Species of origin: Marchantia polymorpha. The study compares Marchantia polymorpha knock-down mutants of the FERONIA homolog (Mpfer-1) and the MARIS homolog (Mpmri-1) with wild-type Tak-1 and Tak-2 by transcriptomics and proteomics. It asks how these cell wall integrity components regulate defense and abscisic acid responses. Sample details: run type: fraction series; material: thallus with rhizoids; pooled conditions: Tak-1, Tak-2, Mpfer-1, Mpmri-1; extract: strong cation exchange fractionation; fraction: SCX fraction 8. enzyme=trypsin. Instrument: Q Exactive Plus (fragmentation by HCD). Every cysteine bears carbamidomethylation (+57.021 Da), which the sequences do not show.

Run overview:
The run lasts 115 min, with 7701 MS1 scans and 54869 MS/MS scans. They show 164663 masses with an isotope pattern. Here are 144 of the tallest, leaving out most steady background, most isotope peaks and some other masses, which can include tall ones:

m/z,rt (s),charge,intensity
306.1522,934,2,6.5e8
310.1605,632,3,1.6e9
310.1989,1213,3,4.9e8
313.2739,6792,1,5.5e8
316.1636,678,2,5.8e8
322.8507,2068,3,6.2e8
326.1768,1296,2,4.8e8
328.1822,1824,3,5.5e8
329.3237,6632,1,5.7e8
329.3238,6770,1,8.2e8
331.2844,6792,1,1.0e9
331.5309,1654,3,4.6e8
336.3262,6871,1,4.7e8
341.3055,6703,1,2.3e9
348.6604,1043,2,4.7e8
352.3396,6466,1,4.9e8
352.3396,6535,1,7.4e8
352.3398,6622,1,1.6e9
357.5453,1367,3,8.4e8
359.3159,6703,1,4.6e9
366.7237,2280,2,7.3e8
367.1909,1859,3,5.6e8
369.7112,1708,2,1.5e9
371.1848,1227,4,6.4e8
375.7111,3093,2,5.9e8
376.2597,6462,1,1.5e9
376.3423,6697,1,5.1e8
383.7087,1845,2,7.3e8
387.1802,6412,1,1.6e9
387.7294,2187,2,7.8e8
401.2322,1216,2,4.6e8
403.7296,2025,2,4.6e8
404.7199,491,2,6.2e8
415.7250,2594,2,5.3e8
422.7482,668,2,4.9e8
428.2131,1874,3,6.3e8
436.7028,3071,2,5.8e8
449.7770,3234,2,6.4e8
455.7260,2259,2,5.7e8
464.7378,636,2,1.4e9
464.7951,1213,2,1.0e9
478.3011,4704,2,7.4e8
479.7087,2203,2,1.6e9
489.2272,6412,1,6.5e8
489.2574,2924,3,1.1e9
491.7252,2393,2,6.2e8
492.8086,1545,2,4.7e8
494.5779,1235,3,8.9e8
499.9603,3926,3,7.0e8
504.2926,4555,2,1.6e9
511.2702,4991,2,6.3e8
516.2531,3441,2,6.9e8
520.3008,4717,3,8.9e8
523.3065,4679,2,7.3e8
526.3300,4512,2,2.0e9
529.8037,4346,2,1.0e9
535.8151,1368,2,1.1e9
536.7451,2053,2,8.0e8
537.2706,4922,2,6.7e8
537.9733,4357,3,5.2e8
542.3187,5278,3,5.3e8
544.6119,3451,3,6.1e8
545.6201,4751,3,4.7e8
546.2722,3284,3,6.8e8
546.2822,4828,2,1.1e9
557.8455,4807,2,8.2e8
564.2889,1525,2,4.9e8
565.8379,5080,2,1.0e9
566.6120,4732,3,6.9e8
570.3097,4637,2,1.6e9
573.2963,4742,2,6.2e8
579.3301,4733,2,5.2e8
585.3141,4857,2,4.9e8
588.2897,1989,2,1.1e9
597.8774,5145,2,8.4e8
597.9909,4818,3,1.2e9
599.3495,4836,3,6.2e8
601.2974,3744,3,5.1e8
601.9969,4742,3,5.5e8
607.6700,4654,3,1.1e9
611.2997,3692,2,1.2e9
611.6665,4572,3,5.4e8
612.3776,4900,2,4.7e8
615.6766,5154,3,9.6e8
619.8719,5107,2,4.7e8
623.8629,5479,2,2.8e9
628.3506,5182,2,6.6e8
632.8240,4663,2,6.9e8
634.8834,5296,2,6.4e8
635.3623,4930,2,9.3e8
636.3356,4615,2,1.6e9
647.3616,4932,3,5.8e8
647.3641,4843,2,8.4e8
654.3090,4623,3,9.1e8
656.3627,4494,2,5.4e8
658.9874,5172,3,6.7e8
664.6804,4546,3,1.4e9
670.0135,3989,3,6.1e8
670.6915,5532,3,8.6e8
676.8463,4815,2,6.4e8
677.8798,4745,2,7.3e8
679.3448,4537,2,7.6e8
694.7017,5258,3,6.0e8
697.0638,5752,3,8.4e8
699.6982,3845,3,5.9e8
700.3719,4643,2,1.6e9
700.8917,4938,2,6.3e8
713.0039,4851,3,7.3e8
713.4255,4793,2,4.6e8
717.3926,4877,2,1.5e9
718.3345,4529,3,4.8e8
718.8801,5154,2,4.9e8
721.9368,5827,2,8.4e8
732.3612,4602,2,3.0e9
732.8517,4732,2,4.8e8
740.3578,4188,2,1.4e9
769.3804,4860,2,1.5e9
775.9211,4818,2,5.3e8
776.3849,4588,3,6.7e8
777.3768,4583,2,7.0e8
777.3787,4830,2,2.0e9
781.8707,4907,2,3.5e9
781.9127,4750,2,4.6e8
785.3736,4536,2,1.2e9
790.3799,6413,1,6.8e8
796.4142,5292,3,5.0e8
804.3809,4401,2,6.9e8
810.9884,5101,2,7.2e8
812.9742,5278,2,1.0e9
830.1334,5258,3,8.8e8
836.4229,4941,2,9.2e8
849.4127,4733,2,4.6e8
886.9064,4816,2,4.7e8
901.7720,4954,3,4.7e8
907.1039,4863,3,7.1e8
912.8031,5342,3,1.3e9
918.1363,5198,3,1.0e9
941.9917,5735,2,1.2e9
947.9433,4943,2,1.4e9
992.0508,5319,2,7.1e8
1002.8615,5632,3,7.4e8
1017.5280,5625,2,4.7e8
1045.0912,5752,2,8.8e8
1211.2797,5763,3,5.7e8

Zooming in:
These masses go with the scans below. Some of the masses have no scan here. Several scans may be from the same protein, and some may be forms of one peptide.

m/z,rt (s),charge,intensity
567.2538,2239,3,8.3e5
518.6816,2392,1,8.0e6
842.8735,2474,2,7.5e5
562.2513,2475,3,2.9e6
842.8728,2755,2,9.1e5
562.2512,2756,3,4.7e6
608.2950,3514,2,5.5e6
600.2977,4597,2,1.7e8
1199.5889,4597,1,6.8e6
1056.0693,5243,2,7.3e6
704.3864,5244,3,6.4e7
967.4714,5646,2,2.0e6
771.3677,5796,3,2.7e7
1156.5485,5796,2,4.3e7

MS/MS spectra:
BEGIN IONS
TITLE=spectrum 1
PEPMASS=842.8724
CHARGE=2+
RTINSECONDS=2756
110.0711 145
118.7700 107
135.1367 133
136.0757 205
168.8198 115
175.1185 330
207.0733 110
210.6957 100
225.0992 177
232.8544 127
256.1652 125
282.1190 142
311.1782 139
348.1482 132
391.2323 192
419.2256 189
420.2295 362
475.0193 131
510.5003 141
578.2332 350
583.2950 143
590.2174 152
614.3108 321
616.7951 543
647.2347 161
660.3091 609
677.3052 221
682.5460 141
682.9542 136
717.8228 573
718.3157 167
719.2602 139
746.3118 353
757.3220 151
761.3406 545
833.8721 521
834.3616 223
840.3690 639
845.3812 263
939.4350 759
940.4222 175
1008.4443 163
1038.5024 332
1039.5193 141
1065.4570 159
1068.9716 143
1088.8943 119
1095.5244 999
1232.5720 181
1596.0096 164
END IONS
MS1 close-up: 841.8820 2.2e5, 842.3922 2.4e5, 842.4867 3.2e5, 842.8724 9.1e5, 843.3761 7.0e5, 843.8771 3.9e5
Best candidate: YSN(+0.98)SHGVVYVGCGER
Certainty: very strong, 99%
Protein: V-type proton ATPase catalytic subunit A (AXG93_3506s1250, A0A176VMB8)
Fragment annotation:
110.0711 → H immonium
136.0757 → Y immonium
175.1185 → y1
225.0992 → int(SH)
256.1652 → int(GVV)
282.1190 → int(SHG)
419.2256 → int(GVVY)
578.2332 → y5
590.2174 → b5
616.7951 → y11 2+
647.2347 → b6
660.3091 → y12 2+
677.3052 → y6
717.8228 → y13 2+
718.3157 → a7
746.3118 → b7
761.3406 → y14 2+
833.8721 → parent-H2O 2+
834.3616 → parent-NH3 2+
840.3690 → y7
845.3812 → b8
939.4350 → y8
1008.4443 → b9
1038.5024 → y9
1095.5244 → y10
1232.5720 → y11

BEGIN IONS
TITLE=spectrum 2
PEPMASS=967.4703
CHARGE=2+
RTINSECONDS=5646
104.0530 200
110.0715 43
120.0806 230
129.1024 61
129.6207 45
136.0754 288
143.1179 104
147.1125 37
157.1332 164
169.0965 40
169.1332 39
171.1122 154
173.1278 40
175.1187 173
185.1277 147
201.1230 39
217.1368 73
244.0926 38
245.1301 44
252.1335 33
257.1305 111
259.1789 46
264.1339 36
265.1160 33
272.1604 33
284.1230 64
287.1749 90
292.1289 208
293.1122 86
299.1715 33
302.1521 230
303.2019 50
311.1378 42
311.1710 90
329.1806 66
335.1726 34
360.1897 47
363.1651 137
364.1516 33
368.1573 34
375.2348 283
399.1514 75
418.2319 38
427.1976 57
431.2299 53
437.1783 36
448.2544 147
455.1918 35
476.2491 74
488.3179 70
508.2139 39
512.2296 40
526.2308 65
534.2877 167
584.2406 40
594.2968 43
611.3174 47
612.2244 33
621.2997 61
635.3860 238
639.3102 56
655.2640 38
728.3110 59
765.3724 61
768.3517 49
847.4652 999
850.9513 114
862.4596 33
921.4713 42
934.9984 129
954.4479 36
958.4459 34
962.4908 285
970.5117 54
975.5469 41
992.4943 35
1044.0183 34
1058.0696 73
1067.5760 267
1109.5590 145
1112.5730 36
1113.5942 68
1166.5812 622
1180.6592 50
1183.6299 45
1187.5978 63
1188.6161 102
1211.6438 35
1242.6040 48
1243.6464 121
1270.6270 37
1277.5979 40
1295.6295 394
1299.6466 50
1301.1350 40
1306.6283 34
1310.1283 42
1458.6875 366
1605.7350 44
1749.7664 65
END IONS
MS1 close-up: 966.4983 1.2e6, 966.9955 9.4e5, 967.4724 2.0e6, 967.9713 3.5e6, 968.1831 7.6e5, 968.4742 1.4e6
Best candidate: ALSGFYEGFDPDFISIR
Certainty: very strong, 99%
Protein: V-type proton ATPase catalytic subunit A (AXG93_3506s1250, A0A176VMB8)
Fragment annotation:
120.0806 → F immonium
136.0754 → Y immonium
157.1332 → a2
173.1278 → int(LS-CO)
175.1187 → y1
185.1277 → b2
201.1230 → int(LS)
265.1160 → int(YE-CO)
272.1604 → b3
292.1289 → int(SGF)
293.1122 → int(YE)
311.1378 → int(FY)
311.1710 → b4-H2O
329.1806 → b4
368.1573 → int(GFY)
375.2348 → y3
448.2544 → a5
455.1918 → int(SGFY)
476.2491 → b5
488.3179 → y4
611.3174 → a6
621.2997 → b6-H2O
635.3860 → y5
639.3102 → b6
768.3517 → b7
847.4652 → y7
962.4908 → y8
1109.5590 → y9
1166.5812 → y10
1295.6295 → y11
1458.6875 → y12

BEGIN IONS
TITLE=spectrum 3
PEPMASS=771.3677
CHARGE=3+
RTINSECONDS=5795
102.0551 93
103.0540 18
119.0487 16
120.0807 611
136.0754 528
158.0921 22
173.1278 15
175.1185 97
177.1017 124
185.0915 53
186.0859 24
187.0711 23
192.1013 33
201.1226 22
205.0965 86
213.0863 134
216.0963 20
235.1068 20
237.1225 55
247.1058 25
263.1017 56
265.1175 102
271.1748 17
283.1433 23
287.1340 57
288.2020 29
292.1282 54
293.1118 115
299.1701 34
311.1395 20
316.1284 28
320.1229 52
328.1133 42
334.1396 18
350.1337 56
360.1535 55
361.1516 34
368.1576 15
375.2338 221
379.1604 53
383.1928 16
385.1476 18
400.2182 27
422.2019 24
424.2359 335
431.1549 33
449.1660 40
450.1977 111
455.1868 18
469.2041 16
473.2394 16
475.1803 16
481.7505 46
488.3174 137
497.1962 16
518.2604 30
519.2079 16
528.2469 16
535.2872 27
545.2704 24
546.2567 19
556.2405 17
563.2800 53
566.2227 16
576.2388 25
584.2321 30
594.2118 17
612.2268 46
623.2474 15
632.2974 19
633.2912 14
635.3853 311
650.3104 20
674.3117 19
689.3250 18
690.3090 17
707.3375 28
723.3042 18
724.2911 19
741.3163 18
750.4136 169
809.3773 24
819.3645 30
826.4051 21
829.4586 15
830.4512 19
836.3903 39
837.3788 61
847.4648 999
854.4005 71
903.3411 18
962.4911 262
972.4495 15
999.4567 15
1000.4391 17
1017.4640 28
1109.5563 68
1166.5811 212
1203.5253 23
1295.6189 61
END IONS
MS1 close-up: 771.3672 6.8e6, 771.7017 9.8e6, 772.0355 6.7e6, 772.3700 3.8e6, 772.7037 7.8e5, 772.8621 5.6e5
Compared with scan 2, the neutral mass is about 378.16 Da heavier. The peaks in common include that scan's y3, y4, y5, y7, y8, y9, y10 and y11. Moved by the same mass: that scan's b2 to 563.2800 (b5 here), b3 to 650.3104 (b6 here), b4 to 707.3375 (b7 here), b5 to 854.4005 (b8 here), b6 to 1017.4640 (b9 here).
Best candidate: YTNALSGFYEGFDPDFISIR
Certainty: very strong, 99%
Protein: V-type proton ATPase catalytic subunit A (AXG93_3506s1250, A0A176VMB8)
Fragment annotation:
102.0551 → E immonium
120.0807 → F immonium
136.0754 → Y immonium
158.0921 → y1-NH3
173.1278 → int(LS-CO)
175.1185 → y1
177.1017 → int(GF-CO)
185.0915 → int(DP-CO)
186.0859 → int(NA)
187.0711 → int(EG)
201.1226 → int(LS)
205.0965 → int(GF)
213.0863 → int(DP)
216.0963 → int(TN)
235.1068 → int(FD-CO)
237.1225 → a2
247.1058 → b2-H2O
263.1017 → int(FD)
265.1175 → b2
271.1748 → y2-NH3
283.1433 → int(FY-CO)
287.1340 → int(TNA)
288.2020 → y2
292.1282 → int(SGF)
293.1118 → int(YE)
299.1701 → int(NAL)
311.1395 → int(FY)
316.1284 → int(EGF-H2O)
320.1229 → int(GFD)
328.1133 → int(DPD)
334.1396 → int(EGF)
350.1337 → int(YEG)
360.1535 → int(FDP)
361.1516 → b3-H2O
368.1576 → int(GFY)
375.2338 → y3
379.1604 → b3
400.2182 → int(TNAL)
422.2019 → a4
424.2359 → y7 2+
449.1660 → int(EGFD)
450.1977 → b4
473.2394 → y8-NH3 2+
475.1803 → int(FDPD)
481.7505 → y8 2+
488.3174 → y4
535.2872 → a5
545.2704 → b5-H2O
546.2567 → b5-NH3
563.2800 → b5
632.2974 → b6-H2O
633.2912 → b6-NH3
635.3853 → y5
650.3104 → b6
689.3250 → b7-H2O
690.3090 → b7-NH3
707.3375 → b7
750.4136 → y6
826.4051 → a8
829.4586 → y7-H2O
836.3903 → b8-H2O
837.3788 → b8-NH3
847.4648 → y7
854.4005 → b8
962.4911 → y8
999.4567 → b9-H2O
1000.4391 → b9-NH3
1017.4640 → b9
1109.5563 → y9
1166.5811 → y10
1203.5253 → b11
1295.6189 → y11

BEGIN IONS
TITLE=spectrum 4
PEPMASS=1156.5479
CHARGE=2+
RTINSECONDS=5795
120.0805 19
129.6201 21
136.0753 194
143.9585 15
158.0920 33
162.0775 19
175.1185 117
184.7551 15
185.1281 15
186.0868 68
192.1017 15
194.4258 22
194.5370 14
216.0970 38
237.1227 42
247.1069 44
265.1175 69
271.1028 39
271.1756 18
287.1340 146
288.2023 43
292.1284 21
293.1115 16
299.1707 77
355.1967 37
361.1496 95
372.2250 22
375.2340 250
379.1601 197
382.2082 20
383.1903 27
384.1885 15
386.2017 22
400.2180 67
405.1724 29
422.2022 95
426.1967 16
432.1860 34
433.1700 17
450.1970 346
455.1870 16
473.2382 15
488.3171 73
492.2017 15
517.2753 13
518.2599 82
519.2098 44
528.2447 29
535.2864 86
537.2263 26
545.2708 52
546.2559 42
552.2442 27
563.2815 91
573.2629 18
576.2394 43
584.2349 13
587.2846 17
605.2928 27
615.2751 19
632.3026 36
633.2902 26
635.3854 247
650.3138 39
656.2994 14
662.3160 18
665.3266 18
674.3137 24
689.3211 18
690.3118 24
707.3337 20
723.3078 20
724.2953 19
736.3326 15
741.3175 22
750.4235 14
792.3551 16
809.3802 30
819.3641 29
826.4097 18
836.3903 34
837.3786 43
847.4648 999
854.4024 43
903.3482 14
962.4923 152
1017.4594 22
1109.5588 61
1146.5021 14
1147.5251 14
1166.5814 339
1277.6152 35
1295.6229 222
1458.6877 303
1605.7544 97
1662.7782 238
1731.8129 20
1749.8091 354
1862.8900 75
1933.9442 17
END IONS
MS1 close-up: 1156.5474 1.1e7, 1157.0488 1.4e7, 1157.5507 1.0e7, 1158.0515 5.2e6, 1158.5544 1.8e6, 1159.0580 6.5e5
The same neutral mass as scan 3, in a different charge state and at about the same time. The peaks in common include that scan's y3, y4, y5, y7, y8, y9, y10 and y11.
Best candidate: YTNALSGFYEGFDPDFISIR
Certainty: very strong, 99%
Protein: V-type proton ATPase catalytic subunit A (AXG93_3506s1250, A0A176VMB8)
Fragment annotation:
120.0805 → F immonium
136.0753 → Y immonium
158.0920 → y1-NH3
175.1185 → y1
185.1281 → int(AL)
186.0868 → int(NA)
216.0970 → int(TN)
237.1227 → a2
247.1069 → b2-H2O
265.1175 → b2
271.1756 → y2-NH3
287.1340 → int(TNA)
288.2023 → y2
292.1284 → int(SGF)
293.1115 → int(YE)
299.1707 → int(NAL)
361.1496 → b3-H2O
375.2340 → y3
379.1601 → b3
386.2017 → int(NALS)
400.2180 → int(TNAL)
422.2022 → a4
432.1860 → b4-H2O
433.1700 → b4-NH3
450.1970 → b4
473.2382 → int(PDFI)
488.3171 → y4
535.2864 → a5
545.2708 → b5-H2O
546.2559 → b5-NH3
563.2815 → b5
632.3026 → b6-H2O
633.2902 → b6-NH3
635.3854 → y5
650.3138 → b6
689.3211 → b7-H2O
690.3118 → b7-NH3
707.3337 → b7
826.4097 → a8
836.3903 → b8-H2O
837.3786 → b8-NH3
847.4648 → y7
854.4024 → b8
962.4923 → y8
1017.4594 → b9
1109.5588 → y9
1146.5021 → b10
1166.5814 → y10
1277.6152 → y11-H2O
1295.6229 → y11
1458.6877 → y12
1605.7544 → y13
1662.7782 → y14
1749.8091 → y15
1862.8900 → y16
1933.9442 → y17

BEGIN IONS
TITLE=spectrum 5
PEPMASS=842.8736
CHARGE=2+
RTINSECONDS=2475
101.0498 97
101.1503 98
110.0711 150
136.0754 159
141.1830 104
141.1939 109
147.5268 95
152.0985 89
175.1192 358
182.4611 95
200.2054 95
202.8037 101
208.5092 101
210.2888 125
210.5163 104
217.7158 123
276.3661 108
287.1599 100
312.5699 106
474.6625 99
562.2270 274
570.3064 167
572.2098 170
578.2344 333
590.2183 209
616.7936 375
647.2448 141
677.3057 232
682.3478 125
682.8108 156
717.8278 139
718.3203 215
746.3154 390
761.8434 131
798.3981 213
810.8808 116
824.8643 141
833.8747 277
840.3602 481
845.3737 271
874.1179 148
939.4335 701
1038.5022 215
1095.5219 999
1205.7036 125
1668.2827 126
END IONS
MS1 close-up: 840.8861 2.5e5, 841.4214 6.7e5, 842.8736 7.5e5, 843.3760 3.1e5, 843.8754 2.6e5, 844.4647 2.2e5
The same precursor as scan 1, but 5 min earlier. Shared peaks include scan 1's y5, y6, y7, y8, y9, y10, y11 2+ and y13 2+.
Best candidate: YSN(+0.98)SHGVVYVGCGER
Certainty: strong, 95%
Protein: V-type proton ATPase catalytic subunit A (AXG93_3506s1250, A0A176VMB8)
Fragment annotation:
110.0711 → H immonium
136.0754 → Y immonium
175.1192 → y1
562.2270 → a5
572.2098 → b5-H2O
578.2344 → y5
590.2183 → b5
616.7936 → y11 2+
647.2448 → b6
677.3057 → y6
717.8278 → y13 2+
746.3154 → b7
833.8747 → parent-H2O 2+
840.3602 → y7
845.3737 → b8
939.4335 → y8
1038.5022 → y9
1095.5219 → y10

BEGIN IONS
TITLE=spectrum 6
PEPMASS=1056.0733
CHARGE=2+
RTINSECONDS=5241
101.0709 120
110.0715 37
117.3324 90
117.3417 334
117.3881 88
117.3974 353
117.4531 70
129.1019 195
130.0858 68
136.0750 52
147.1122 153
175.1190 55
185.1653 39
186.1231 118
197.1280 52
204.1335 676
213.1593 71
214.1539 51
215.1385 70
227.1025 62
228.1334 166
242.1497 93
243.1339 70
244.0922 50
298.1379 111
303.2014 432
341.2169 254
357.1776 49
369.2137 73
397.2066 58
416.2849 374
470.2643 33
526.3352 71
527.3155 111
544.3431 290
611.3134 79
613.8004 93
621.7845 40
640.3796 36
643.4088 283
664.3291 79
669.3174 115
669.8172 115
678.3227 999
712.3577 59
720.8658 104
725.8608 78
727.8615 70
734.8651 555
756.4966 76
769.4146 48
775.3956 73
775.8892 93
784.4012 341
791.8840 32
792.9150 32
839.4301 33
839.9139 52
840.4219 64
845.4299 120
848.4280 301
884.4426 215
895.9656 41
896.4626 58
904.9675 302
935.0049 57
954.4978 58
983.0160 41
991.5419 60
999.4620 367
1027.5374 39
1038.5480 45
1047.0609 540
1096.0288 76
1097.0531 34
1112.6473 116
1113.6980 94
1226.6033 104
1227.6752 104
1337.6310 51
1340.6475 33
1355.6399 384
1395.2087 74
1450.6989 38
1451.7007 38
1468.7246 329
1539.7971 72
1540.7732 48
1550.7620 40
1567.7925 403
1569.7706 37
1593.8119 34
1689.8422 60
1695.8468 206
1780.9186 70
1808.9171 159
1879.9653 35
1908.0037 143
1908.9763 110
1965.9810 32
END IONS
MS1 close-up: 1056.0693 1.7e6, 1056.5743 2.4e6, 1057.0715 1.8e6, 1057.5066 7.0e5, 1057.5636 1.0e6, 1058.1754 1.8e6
Best candidate: EILQREDDLNEIVQLVGK
Certainty: very strong, 99%
Protein: V-type proton ATPase catalytic subunit A (AXG93_3506s1250, A0A176VMB8)
Fragment annotation:
101.0709 → Q immonium
129.1019 → y1-H2O
130.0858 → y1-NH3
147.1122 → y1
185.1653 → int(IV-CO)
186.1231 → y2-H2O
204.1335 → y2
213.1593 → int(IV)
214.1539 → int(LQ-CO)
215.1385 → a2
228.1334 → int(LN)
242.1497 → int(LQ)
243.1339 → b2
244.0922 → int(NE)
303.2014 → y3
341.2169 → int(IVQ)
357.1776 → int(LNE)
416.2849 → y4
527.3155 → y5-NH3
544.3431 → y5
613.8004 → b10 2+
640.3796 → b5
643.4088 → y6
669.3174 → b11-H2O 2+
669.8172 → b11-NH3 2+
678.3227 → b11 2+
725.8608 → b12-H2O 2+
727.8615 → y13-NH3 2+
734.8651 → b12 2+
756.4966 → y7
769.4146 → b6
775.3956 → b13-H2O 2+
775.8892 → b13-NH3 2+
784.4012 → b13 2+
839.4301 → b14-H2O 2+
839.9139 → b14-NH3 2+
840.4219 → b14-NH3 2+ 13C
848.4280 → b14 2+
884.4426 → b7
895.9656 → b15-H2O 2+
896.4626 → b15-NH3 2+
904.9675 → b15 2+
935.0049 → y16 2+
954.4978 → b16 2+
983.0160 → b17 2+
991.5419 → y17 2+
999.4620 → b8
1047.0609 → parent-H2O 2+
1112.6473 → y10
1226.6033 → b10
1227.6752 → y11
1337.6310 → b11-H2O
1355.6399 → b11
1450.6989 → b12-H2O
1451.7007 → b12-NH3
1468.7246 → b12
1539.7971 → a13
1550.7620 → b13-NH3
1567.7925 → b13
1695.8468 → b14
1808.9171 → b15
1908.0037 → b16

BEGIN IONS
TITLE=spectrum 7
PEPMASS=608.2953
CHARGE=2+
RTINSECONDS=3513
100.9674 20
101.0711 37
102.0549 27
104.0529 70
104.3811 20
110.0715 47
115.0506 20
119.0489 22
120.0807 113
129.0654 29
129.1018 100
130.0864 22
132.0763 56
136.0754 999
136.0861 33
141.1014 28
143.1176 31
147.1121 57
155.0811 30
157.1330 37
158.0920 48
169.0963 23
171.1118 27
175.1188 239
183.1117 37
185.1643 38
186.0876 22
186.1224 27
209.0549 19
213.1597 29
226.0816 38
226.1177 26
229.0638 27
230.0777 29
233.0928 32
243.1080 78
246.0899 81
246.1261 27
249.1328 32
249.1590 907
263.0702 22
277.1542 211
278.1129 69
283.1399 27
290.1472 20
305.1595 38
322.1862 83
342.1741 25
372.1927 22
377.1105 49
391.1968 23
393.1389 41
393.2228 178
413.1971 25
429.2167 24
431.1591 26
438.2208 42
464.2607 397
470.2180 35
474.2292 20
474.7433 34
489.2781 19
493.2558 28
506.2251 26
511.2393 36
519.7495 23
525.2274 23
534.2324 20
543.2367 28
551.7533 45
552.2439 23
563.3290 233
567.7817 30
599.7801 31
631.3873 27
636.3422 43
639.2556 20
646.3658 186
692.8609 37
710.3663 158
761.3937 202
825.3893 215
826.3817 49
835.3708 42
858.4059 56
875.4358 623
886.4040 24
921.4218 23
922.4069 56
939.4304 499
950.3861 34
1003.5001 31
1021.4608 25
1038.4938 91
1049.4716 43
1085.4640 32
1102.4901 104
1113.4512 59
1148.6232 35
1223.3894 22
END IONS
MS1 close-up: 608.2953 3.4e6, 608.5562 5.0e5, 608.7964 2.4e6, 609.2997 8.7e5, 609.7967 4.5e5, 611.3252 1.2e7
Best candidate: LYNDM(+15.99)VAAFR
Certainty: very strong, 99%
Protein: V-type proton ATPase catalytic subunit A (AXG93_3506s1250, A0A176VMB8)
Fragment annotation:
104.0529 → M immonium
120.0807 → F immonium
136.0754 → Y immonium
143.1176 → int(VA-CO)
158.0920 → y1-NH3
171.1118 → int(VA)
175.1188 → y1
230.0777 → int(ND)
249.1590 → a2
263.0702 → int(DM(+15.99))
277.1542 → b2
278.1129 → int(YN)
290.1472 → int(AAF)
305.1595 → y2-NH3
322.1862 → y2
377.1105 → int(NDM(+15.99))
391.1968 → b3
393.1389 → int(YND)
393.2228 → y3
413.1971 → y7 2+
438.2208 → y8-CH4SO 2+
464.2607 → y4
470.2180 → y8 2+
506.2251 → b4
519.7495 → y9-CH4SO 2+
543.2367 → y9-NH3 2+
551.7533 → y9 2+
563.3290 → y5
599.7801 → parent-NH3 2+
646.3658 → y6-CH4SO
710.3663 → y6
761.3937 → y7-CH4SO
825.3893 → y7
875.4358 → y8-CH4SO
921.4218 → y8-H2O
922.4069 → y8-NH3
939.4304 → y8
1038.4938 → y9-CH4SO
1085.4640 → y9-NH3
1102.4901 → y9

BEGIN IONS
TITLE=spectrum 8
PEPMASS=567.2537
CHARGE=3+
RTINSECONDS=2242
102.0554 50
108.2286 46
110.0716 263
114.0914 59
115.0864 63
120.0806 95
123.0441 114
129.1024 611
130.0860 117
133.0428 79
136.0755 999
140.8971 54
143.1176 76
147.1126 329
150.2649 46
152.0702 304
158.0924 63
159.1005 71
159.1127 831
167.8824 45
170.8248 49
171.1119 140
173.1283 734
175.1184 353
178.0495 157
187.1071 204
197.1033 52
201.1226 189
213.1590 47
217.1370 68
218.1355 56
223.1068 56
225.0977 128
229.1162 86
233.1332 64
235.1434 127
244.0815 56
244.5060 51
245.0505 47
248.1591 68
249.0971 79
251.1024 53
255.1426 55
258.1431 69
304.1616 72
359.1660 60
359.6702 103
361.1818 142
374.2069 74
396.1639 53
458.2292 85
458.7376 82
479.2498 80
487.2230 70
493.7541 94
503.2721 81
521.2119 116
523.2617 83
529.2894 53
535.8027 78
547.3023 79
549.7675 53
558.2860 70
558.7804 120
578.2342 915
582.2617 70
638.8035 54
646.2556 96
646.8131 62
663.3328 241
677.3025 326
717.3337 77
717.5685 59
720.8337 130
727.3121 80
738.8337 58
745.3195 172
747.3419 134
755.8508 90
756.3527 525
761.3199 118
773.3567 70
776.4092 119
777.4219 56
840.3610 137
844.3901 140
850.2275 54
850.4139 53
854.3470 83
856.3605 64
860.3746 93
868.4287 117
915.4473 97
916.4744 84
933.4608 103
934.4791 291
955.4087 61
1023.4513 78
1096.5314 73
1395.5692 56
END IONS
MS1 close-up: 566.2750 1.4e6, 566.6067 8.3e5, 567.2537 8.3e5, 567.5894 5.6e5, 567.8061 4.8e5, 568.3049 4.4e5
Best candidate: none found

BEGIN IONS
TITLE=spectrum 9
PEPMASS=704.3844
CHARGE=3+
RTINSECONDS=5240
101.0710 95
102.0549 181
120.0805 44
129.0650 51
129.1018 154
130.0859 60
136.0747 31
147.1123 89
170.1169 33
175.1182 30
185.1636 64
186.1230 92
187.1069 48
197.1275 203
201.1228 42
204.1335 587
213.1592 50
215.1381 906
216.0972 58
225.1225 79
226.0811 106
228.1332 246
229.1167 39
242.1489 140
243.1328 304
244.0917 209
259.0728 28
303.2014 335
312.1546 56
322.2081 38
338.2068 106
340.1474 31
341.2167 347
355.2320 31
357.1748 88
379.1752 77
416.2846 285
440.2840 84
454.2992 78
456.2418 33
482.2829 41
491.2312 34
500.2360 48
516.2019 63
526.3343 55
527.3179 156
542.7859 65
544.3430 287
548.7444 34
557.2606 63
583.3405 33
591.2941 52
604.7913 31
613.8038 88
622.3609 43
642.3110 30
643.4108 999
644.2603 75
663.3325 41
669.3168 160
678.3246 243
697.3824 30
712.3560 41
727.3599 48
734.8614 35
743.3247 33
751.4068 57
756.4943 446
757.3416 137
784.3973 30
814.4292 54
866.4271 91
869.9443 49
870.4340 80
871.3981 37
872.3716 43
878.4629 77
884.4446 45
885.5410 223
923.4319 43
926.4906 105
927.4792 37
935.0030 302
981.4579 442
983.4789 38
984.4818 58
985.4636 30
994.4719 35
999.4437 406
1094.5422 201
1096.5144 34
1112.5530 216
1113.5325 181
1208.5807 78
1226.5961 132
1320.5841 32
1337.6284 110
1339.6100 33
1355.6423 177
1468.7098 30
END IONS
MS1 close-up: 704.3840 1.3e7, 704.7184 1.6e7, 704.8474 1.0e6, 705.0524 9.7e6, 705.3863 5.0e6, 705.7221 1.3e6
Same neutral mass as scan 6, at another charge and at about the same time. The peaks in common include that scan's y1, y2, y3, y4, y5, y6, y7 and y16 2+.
Best candidate: EILQREDDLNEIVQLVGK
Certainty: very strong, 99%
Protein: V-type proton ATPase catalytic subunit A (AXG93_3506s1250, A0A176VMB8)
Fragment annotation:
101.0710 → Q immonium
102.0549 → a1
129.1018 → y1-H2O
130.0859 → y1-NH3
147.1123 → y1
185.1636 → int(IV-CO)
186.1230 → y2-H2O
187.1069 → y2-NH3
201.1228 → int(DL-CO)
204.1335 → y2
213.1592 → int(IV)
215.1381 → a2
216.0972 → int(NE-CO)
225.1225 → b2-H2O
226.0811 → int(NE-H2O)
228.1332 → int(LN)
229.1167 → int(DL)
242.1489 → int(LQ)
243.1328 → b2
244.0917 → int(NE)
303.2014 → y3
322.2081 → y6 2+
338.2068 → b3-H2O
341.2167 → int(IVQ)
355.2320 → int(ILQ)
357.1748 → int(LNE)
416.2846 → y4
440.2840 → int(VQLV)
454.2992 → int(IVQL)
456.2418 → int(NEIV)
491.2312 → b8-H2O 2+
500.2360 → b8 2+
516.2019 → int(REDD)
527.3179 → y5-NH3
544.3430 → y5
604.7913 → b10-H2O 2+
613.8038 → b10 2+
622.3609 → b5-H2O
643.4108 → y6
669.3168 → b11-H2O 2+
678.3246 → b11 2+
734.8614 → b12 2+
751.4068 → b6-H2O
756.4943 → y7
784.3973 → b13 2+
814.4292 → y14 2+
866.4271 → b7-H2O
869.9443 → y15-NH3 2+
878.4629 → y15 2+
884.4446 → b7
885.5410 → y8
926.4906 → y16-NH3 2+
935.0030 → y16 2+
981.4579 → b8-H2O
1094.5422 → b9-H2O
1112.5530 → b9
1208.5807 → b10-H2O
1226.5961 → b10
1337.6284 → b11-H2O
1355.6423 → b11
1468.7098 → b12

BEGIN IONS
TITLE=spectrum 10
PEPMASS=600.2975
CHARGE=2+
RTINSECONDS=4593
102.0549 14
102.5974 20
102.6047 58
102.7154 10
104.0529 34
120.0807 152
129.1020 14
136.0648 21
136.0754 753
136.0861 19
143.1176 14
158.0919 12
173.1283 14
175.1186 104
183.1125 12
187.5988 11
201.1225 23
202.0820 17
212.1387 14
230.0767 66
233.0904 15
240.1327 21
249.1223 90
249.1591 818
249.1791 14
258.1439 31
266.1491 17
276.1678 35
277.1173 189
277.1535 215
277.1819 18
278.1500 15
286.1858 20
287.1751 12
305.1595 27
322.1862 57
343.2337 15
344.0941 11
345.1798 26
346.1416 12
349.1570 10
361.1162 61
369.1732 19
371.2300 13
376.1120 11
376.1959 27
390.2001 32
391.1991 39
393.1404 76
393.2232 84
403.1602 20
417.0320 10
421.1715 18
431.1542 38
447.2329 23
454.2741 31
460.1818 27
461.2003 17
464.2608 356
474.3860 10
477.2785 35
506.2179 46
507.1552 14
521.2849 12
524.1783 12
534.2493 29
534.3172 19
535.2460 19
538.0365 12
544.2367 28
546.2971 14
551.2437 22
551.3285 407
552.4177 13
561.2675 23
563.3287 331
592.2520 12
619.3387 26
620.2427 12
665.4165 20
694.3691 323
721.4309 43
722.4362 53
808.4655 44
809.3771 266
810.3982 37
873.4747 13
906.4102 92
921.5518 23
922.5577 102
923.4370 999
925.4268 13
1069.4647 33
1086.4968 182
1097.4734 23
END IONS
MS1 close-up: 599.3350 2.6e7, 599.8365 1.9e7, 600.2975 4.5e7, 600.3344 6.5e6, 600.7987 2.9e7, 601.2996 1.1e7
Compared with scan 7, this peptide measures about 16.00 Da lighter. The peaks in common include scan 7's b2, b3, b4, y1, y2, y3, y4 and y5. Shifted by that mass: scan 7's y6 to 694.3691, y8 to 923.4370, y9 to 1086.4968.
Best candidate: LYNDMVAAFR
Certainty: very strong, 99%
Protein: V-type proton ATPase catalytic subunit A (AXG93_3506s1250, A0A176VMB8)
Fragment annotation:
104.0529 → M immonium
120.0807 → F immonium
136.0754 → Y immonium
158.0919 → y1-NH3
175.1186 → y1
202.0820 → int(ND-CO)
230.0767 → int(ND)
249.1591 → a2
277.1535 → b2
305.1595 → y2-NH3
322.1862 → y2
346.1416 → int(DMV)
361.1162 → int(NDM)
376.1959 → y3-NH3
391.1991 → b3
393.1404 → int(YND)
393.2232 → y3
447.2329 → y4-NH3
460.1818 → int(NDMV)
464.2608 → y4
506.2179 → b4
524.1783 → int(YNDM)
535.2460 → y9-NH3 2+
546.2971 → y5-NH3
563.3287 → y5
620.2427 → b5-NH3
694.3691 → y6
906.4102 → y8-NH3
923.4370 → y8
1069.4647 → y9-NH3
1086.4968 → y9

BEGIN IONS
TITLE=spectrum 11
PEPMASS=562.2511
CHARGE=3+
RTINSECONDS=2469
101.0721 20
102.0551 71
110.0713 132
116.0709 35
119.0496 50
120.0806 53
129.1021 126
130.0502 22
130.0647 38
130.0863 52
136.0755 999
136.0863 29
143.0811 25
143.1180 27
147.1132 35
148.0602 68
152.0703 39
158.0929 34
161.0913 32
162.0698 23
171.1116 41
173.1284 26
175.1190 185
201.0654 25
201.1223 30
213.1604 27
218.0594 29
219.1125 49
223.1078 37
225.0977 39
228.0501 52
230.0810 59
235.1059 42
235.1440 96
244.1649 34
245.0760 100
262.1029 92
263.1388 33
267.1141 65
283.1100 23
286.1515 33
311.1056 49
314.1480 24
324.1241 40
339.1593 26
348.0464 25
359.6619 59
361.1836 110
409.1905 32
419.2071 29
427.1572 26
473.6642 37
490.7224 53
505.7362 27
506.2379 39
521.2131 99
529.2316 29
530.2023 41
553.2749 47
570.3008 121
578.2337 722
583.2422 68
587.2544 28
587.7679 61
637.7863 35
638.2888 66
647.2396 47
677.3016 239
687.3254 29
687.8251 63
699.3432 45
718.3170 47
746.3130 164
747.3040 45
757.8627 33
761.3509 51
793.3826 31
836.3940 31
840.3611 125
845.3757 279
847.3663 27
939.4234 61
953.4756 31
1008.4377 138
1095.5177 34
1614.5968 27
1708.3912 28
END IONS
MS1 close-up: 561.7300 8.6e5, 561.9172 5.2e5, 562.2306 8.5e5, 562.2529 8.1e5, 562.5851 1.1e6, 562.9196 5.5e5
The same neutral mass as scan 5, at another charge and at about the same time. Recurring here: that scan's b7, b8, y1, y5, y6, y7, y8 and y10.
Best candidate: YSN(+0.98)SHGVVYVGCGER
Certainty: strong, 95%
Protein: V-type proton ATPase catalytic subunit A (AXG93_3506s1250, A0A176VMB8)
Fragment annotation:
102.0551 → E immonium
110.0713 → H immonium
136.0755 → Y immonium
158.0929 → y1-NH3
175.1190 → y1
218.0594 → int(GC)
223.1078 → a2
225.0977 → int(SH)
235.1440 → int(VY-CO)
263.1388 → int(VY)
286.1515 → y2-H2O
324.1241 → b6 2+
339.1593 → y6 2+
361.1836 → y3
427.1572 → int(SN(+0.98)SH)
521.2131 → y4
578.2337 → y5
647.2396 → b6
677.3016 → y6
718.3170 → a7
746.3130 → b7
747.3040 → b14-NH3 2+
761.3509 → y14 2+
840.3611 → y7
845.3757 → b8
939.4234 → y8
1008.4377 → b9
1095.5177 → y10

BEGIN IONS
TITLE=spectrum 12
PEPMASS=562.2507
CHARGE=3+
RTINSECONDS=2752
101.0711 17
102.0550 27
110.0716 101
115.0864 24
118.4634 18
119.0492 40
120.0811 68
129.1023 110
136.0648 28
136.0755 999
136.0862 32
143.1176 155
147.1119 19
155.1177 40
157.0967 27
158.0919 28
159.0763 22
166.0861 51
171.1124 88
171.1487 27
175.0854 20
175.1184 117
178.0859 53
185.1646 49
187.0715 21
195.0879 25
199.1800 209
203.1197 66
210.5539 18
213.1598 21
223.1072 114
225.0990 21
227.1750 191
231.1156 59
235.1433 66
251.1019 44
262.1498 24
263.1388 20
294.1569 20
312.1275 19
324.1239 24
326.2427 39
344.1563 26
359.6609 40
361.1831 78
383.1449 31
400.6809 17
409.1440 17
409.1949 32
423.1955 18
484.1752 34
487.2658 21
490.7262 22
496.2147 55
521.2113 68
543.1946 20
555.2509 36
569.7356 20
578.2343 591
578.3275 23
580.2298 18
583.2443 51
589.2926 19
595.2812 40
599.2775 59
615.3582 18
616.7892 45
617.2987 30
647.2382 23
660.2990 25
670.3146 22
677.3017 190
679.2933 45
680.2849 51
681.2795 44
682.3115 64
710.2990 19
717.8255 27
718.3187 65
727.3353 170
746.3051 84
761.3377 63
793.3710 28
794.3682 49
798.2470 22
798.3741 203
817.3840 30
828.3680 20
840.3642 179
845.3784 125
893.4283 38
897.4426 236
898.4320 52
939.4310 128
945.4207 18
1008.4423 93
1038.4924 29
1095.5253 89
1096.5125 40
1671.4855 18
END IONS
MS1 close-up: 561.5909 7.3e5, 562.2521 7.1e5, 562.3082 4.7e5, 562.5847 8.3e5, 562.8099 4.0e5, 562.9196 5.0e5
The same neutral mass as scan 1, in a different charge state and at about the same time. Recurring here: that scan's y7, y8, y9, y10, y11 2+, y12 2+, y13 2+ and y14 2+.
Best candidate: YSN(+0.98)SHGVVYVGCGER
Certainty: very strong, 98%
Protein: V-type proton ATPase catalytic subunit A (AXG93_3506s1250, A0A176VMB8)
Fragment annotation:
102.0550 → E immonium
110.0716 → H immonium
129.1023 → int(GV-CO)
136.0755 → Y immonium
157.0967 → int(GV)
158.0919 → y1-NH3
159.0763 → int(GE-CO)
175.1184 → y1
187.0715 → int(GE)
195.0879 → int(HG)
223.1072 → a2
225.0990 → int(SH)
235.1433 → int(VY-CO)
251.1019 → b2
263.1388 → int(VY)
294.1569 → int(HGV)
324.1239 → b6 2+
344.1563 → y3-NH3
361.1831 → y3
423.1955 → b8 2+
496.2147 → b9-NH3 2+
521.2113 → y4
578.2343 → y5
616.7892 → y11 2+
647.2382 → b6
660.2990 → y12 2+
677.3017 → y6
717.8255 → y13 2+
746.3051 → b7
761.3377 → y14 2+
817.3840 → a8
840.3642 → y7
845.3784 → b8
939.4310 → y8
1008.4423 → b9
1038.4924 → y9
1095.5253 → y10

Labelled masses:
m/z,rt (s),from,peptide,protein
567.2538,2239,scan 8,unassigned,-
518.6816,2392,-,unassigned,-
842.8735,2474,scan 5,YSN(+0.98)SHGVVYVGCGER,V-type proton ATPase catalytic subunit A (A0A176VMB8)
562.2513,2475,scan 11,YSN(+0.98)SHGVVYVGCGER,V-type proton ATPase catalytic subunit A (A0A176VMB8)
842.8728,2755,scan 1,YSN(+0.98)SHGVVYVGCGER,V-type proton ATPase catalytic subunit A (A0A176VMB8)
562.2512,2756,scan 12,YSN(+0.98)SHGVVYVGCGER,V-type proton ATPase catalytic subunit A (A0A176VMB8)
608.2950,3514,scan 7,LYNDM(+15.99)VAAFR,V-type proton ATPase catalytic subunit A (A0A176VMB8)
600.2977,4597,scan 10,LYNDMVAAFR,V-type proton ATPase catalytic subunit A (A0A176VMB8)
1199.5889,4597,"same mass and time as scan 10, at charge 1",LYNDMVAAFR,V-type proton ATPase catalytic subunit A (A0A176VMB8)
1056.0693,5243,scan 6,EILQREDDLNEIVQLVGK,V-type proton ATPase catalytic subunit A (A0A176VMB8)
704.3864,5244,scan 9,EILQREDDLNEIVQLVGK,V-type proton ATPase catalytic subunit A (A0A176VMB8)
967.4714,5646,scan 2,ALSGFYEGFDPDFISIR,V-type proton ATPase catalytic subunit A (A0A176VMB8)
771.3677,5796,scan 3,YTNALSGFYEGFDPDFISIR,V-type proton ATPase catalytic subunit A (A0A176VMB8)
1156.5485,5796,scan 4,YTNALSGFYEGFDPDFISIR,V-type proton ATPase catalytic subunit A (A0A176VMB8)

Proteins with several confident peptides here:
- Scans 1, 2, 3, 4, 5, 6, 7, 9, 10, 11 and 12: 5 peptides of V-type proton ATPase catalytic subunit A (AXG93_3506s1250, A0A176VMB8). These scans cover residues 302-316, 494-513, 518-535 and 641-650 of its 1372 residues.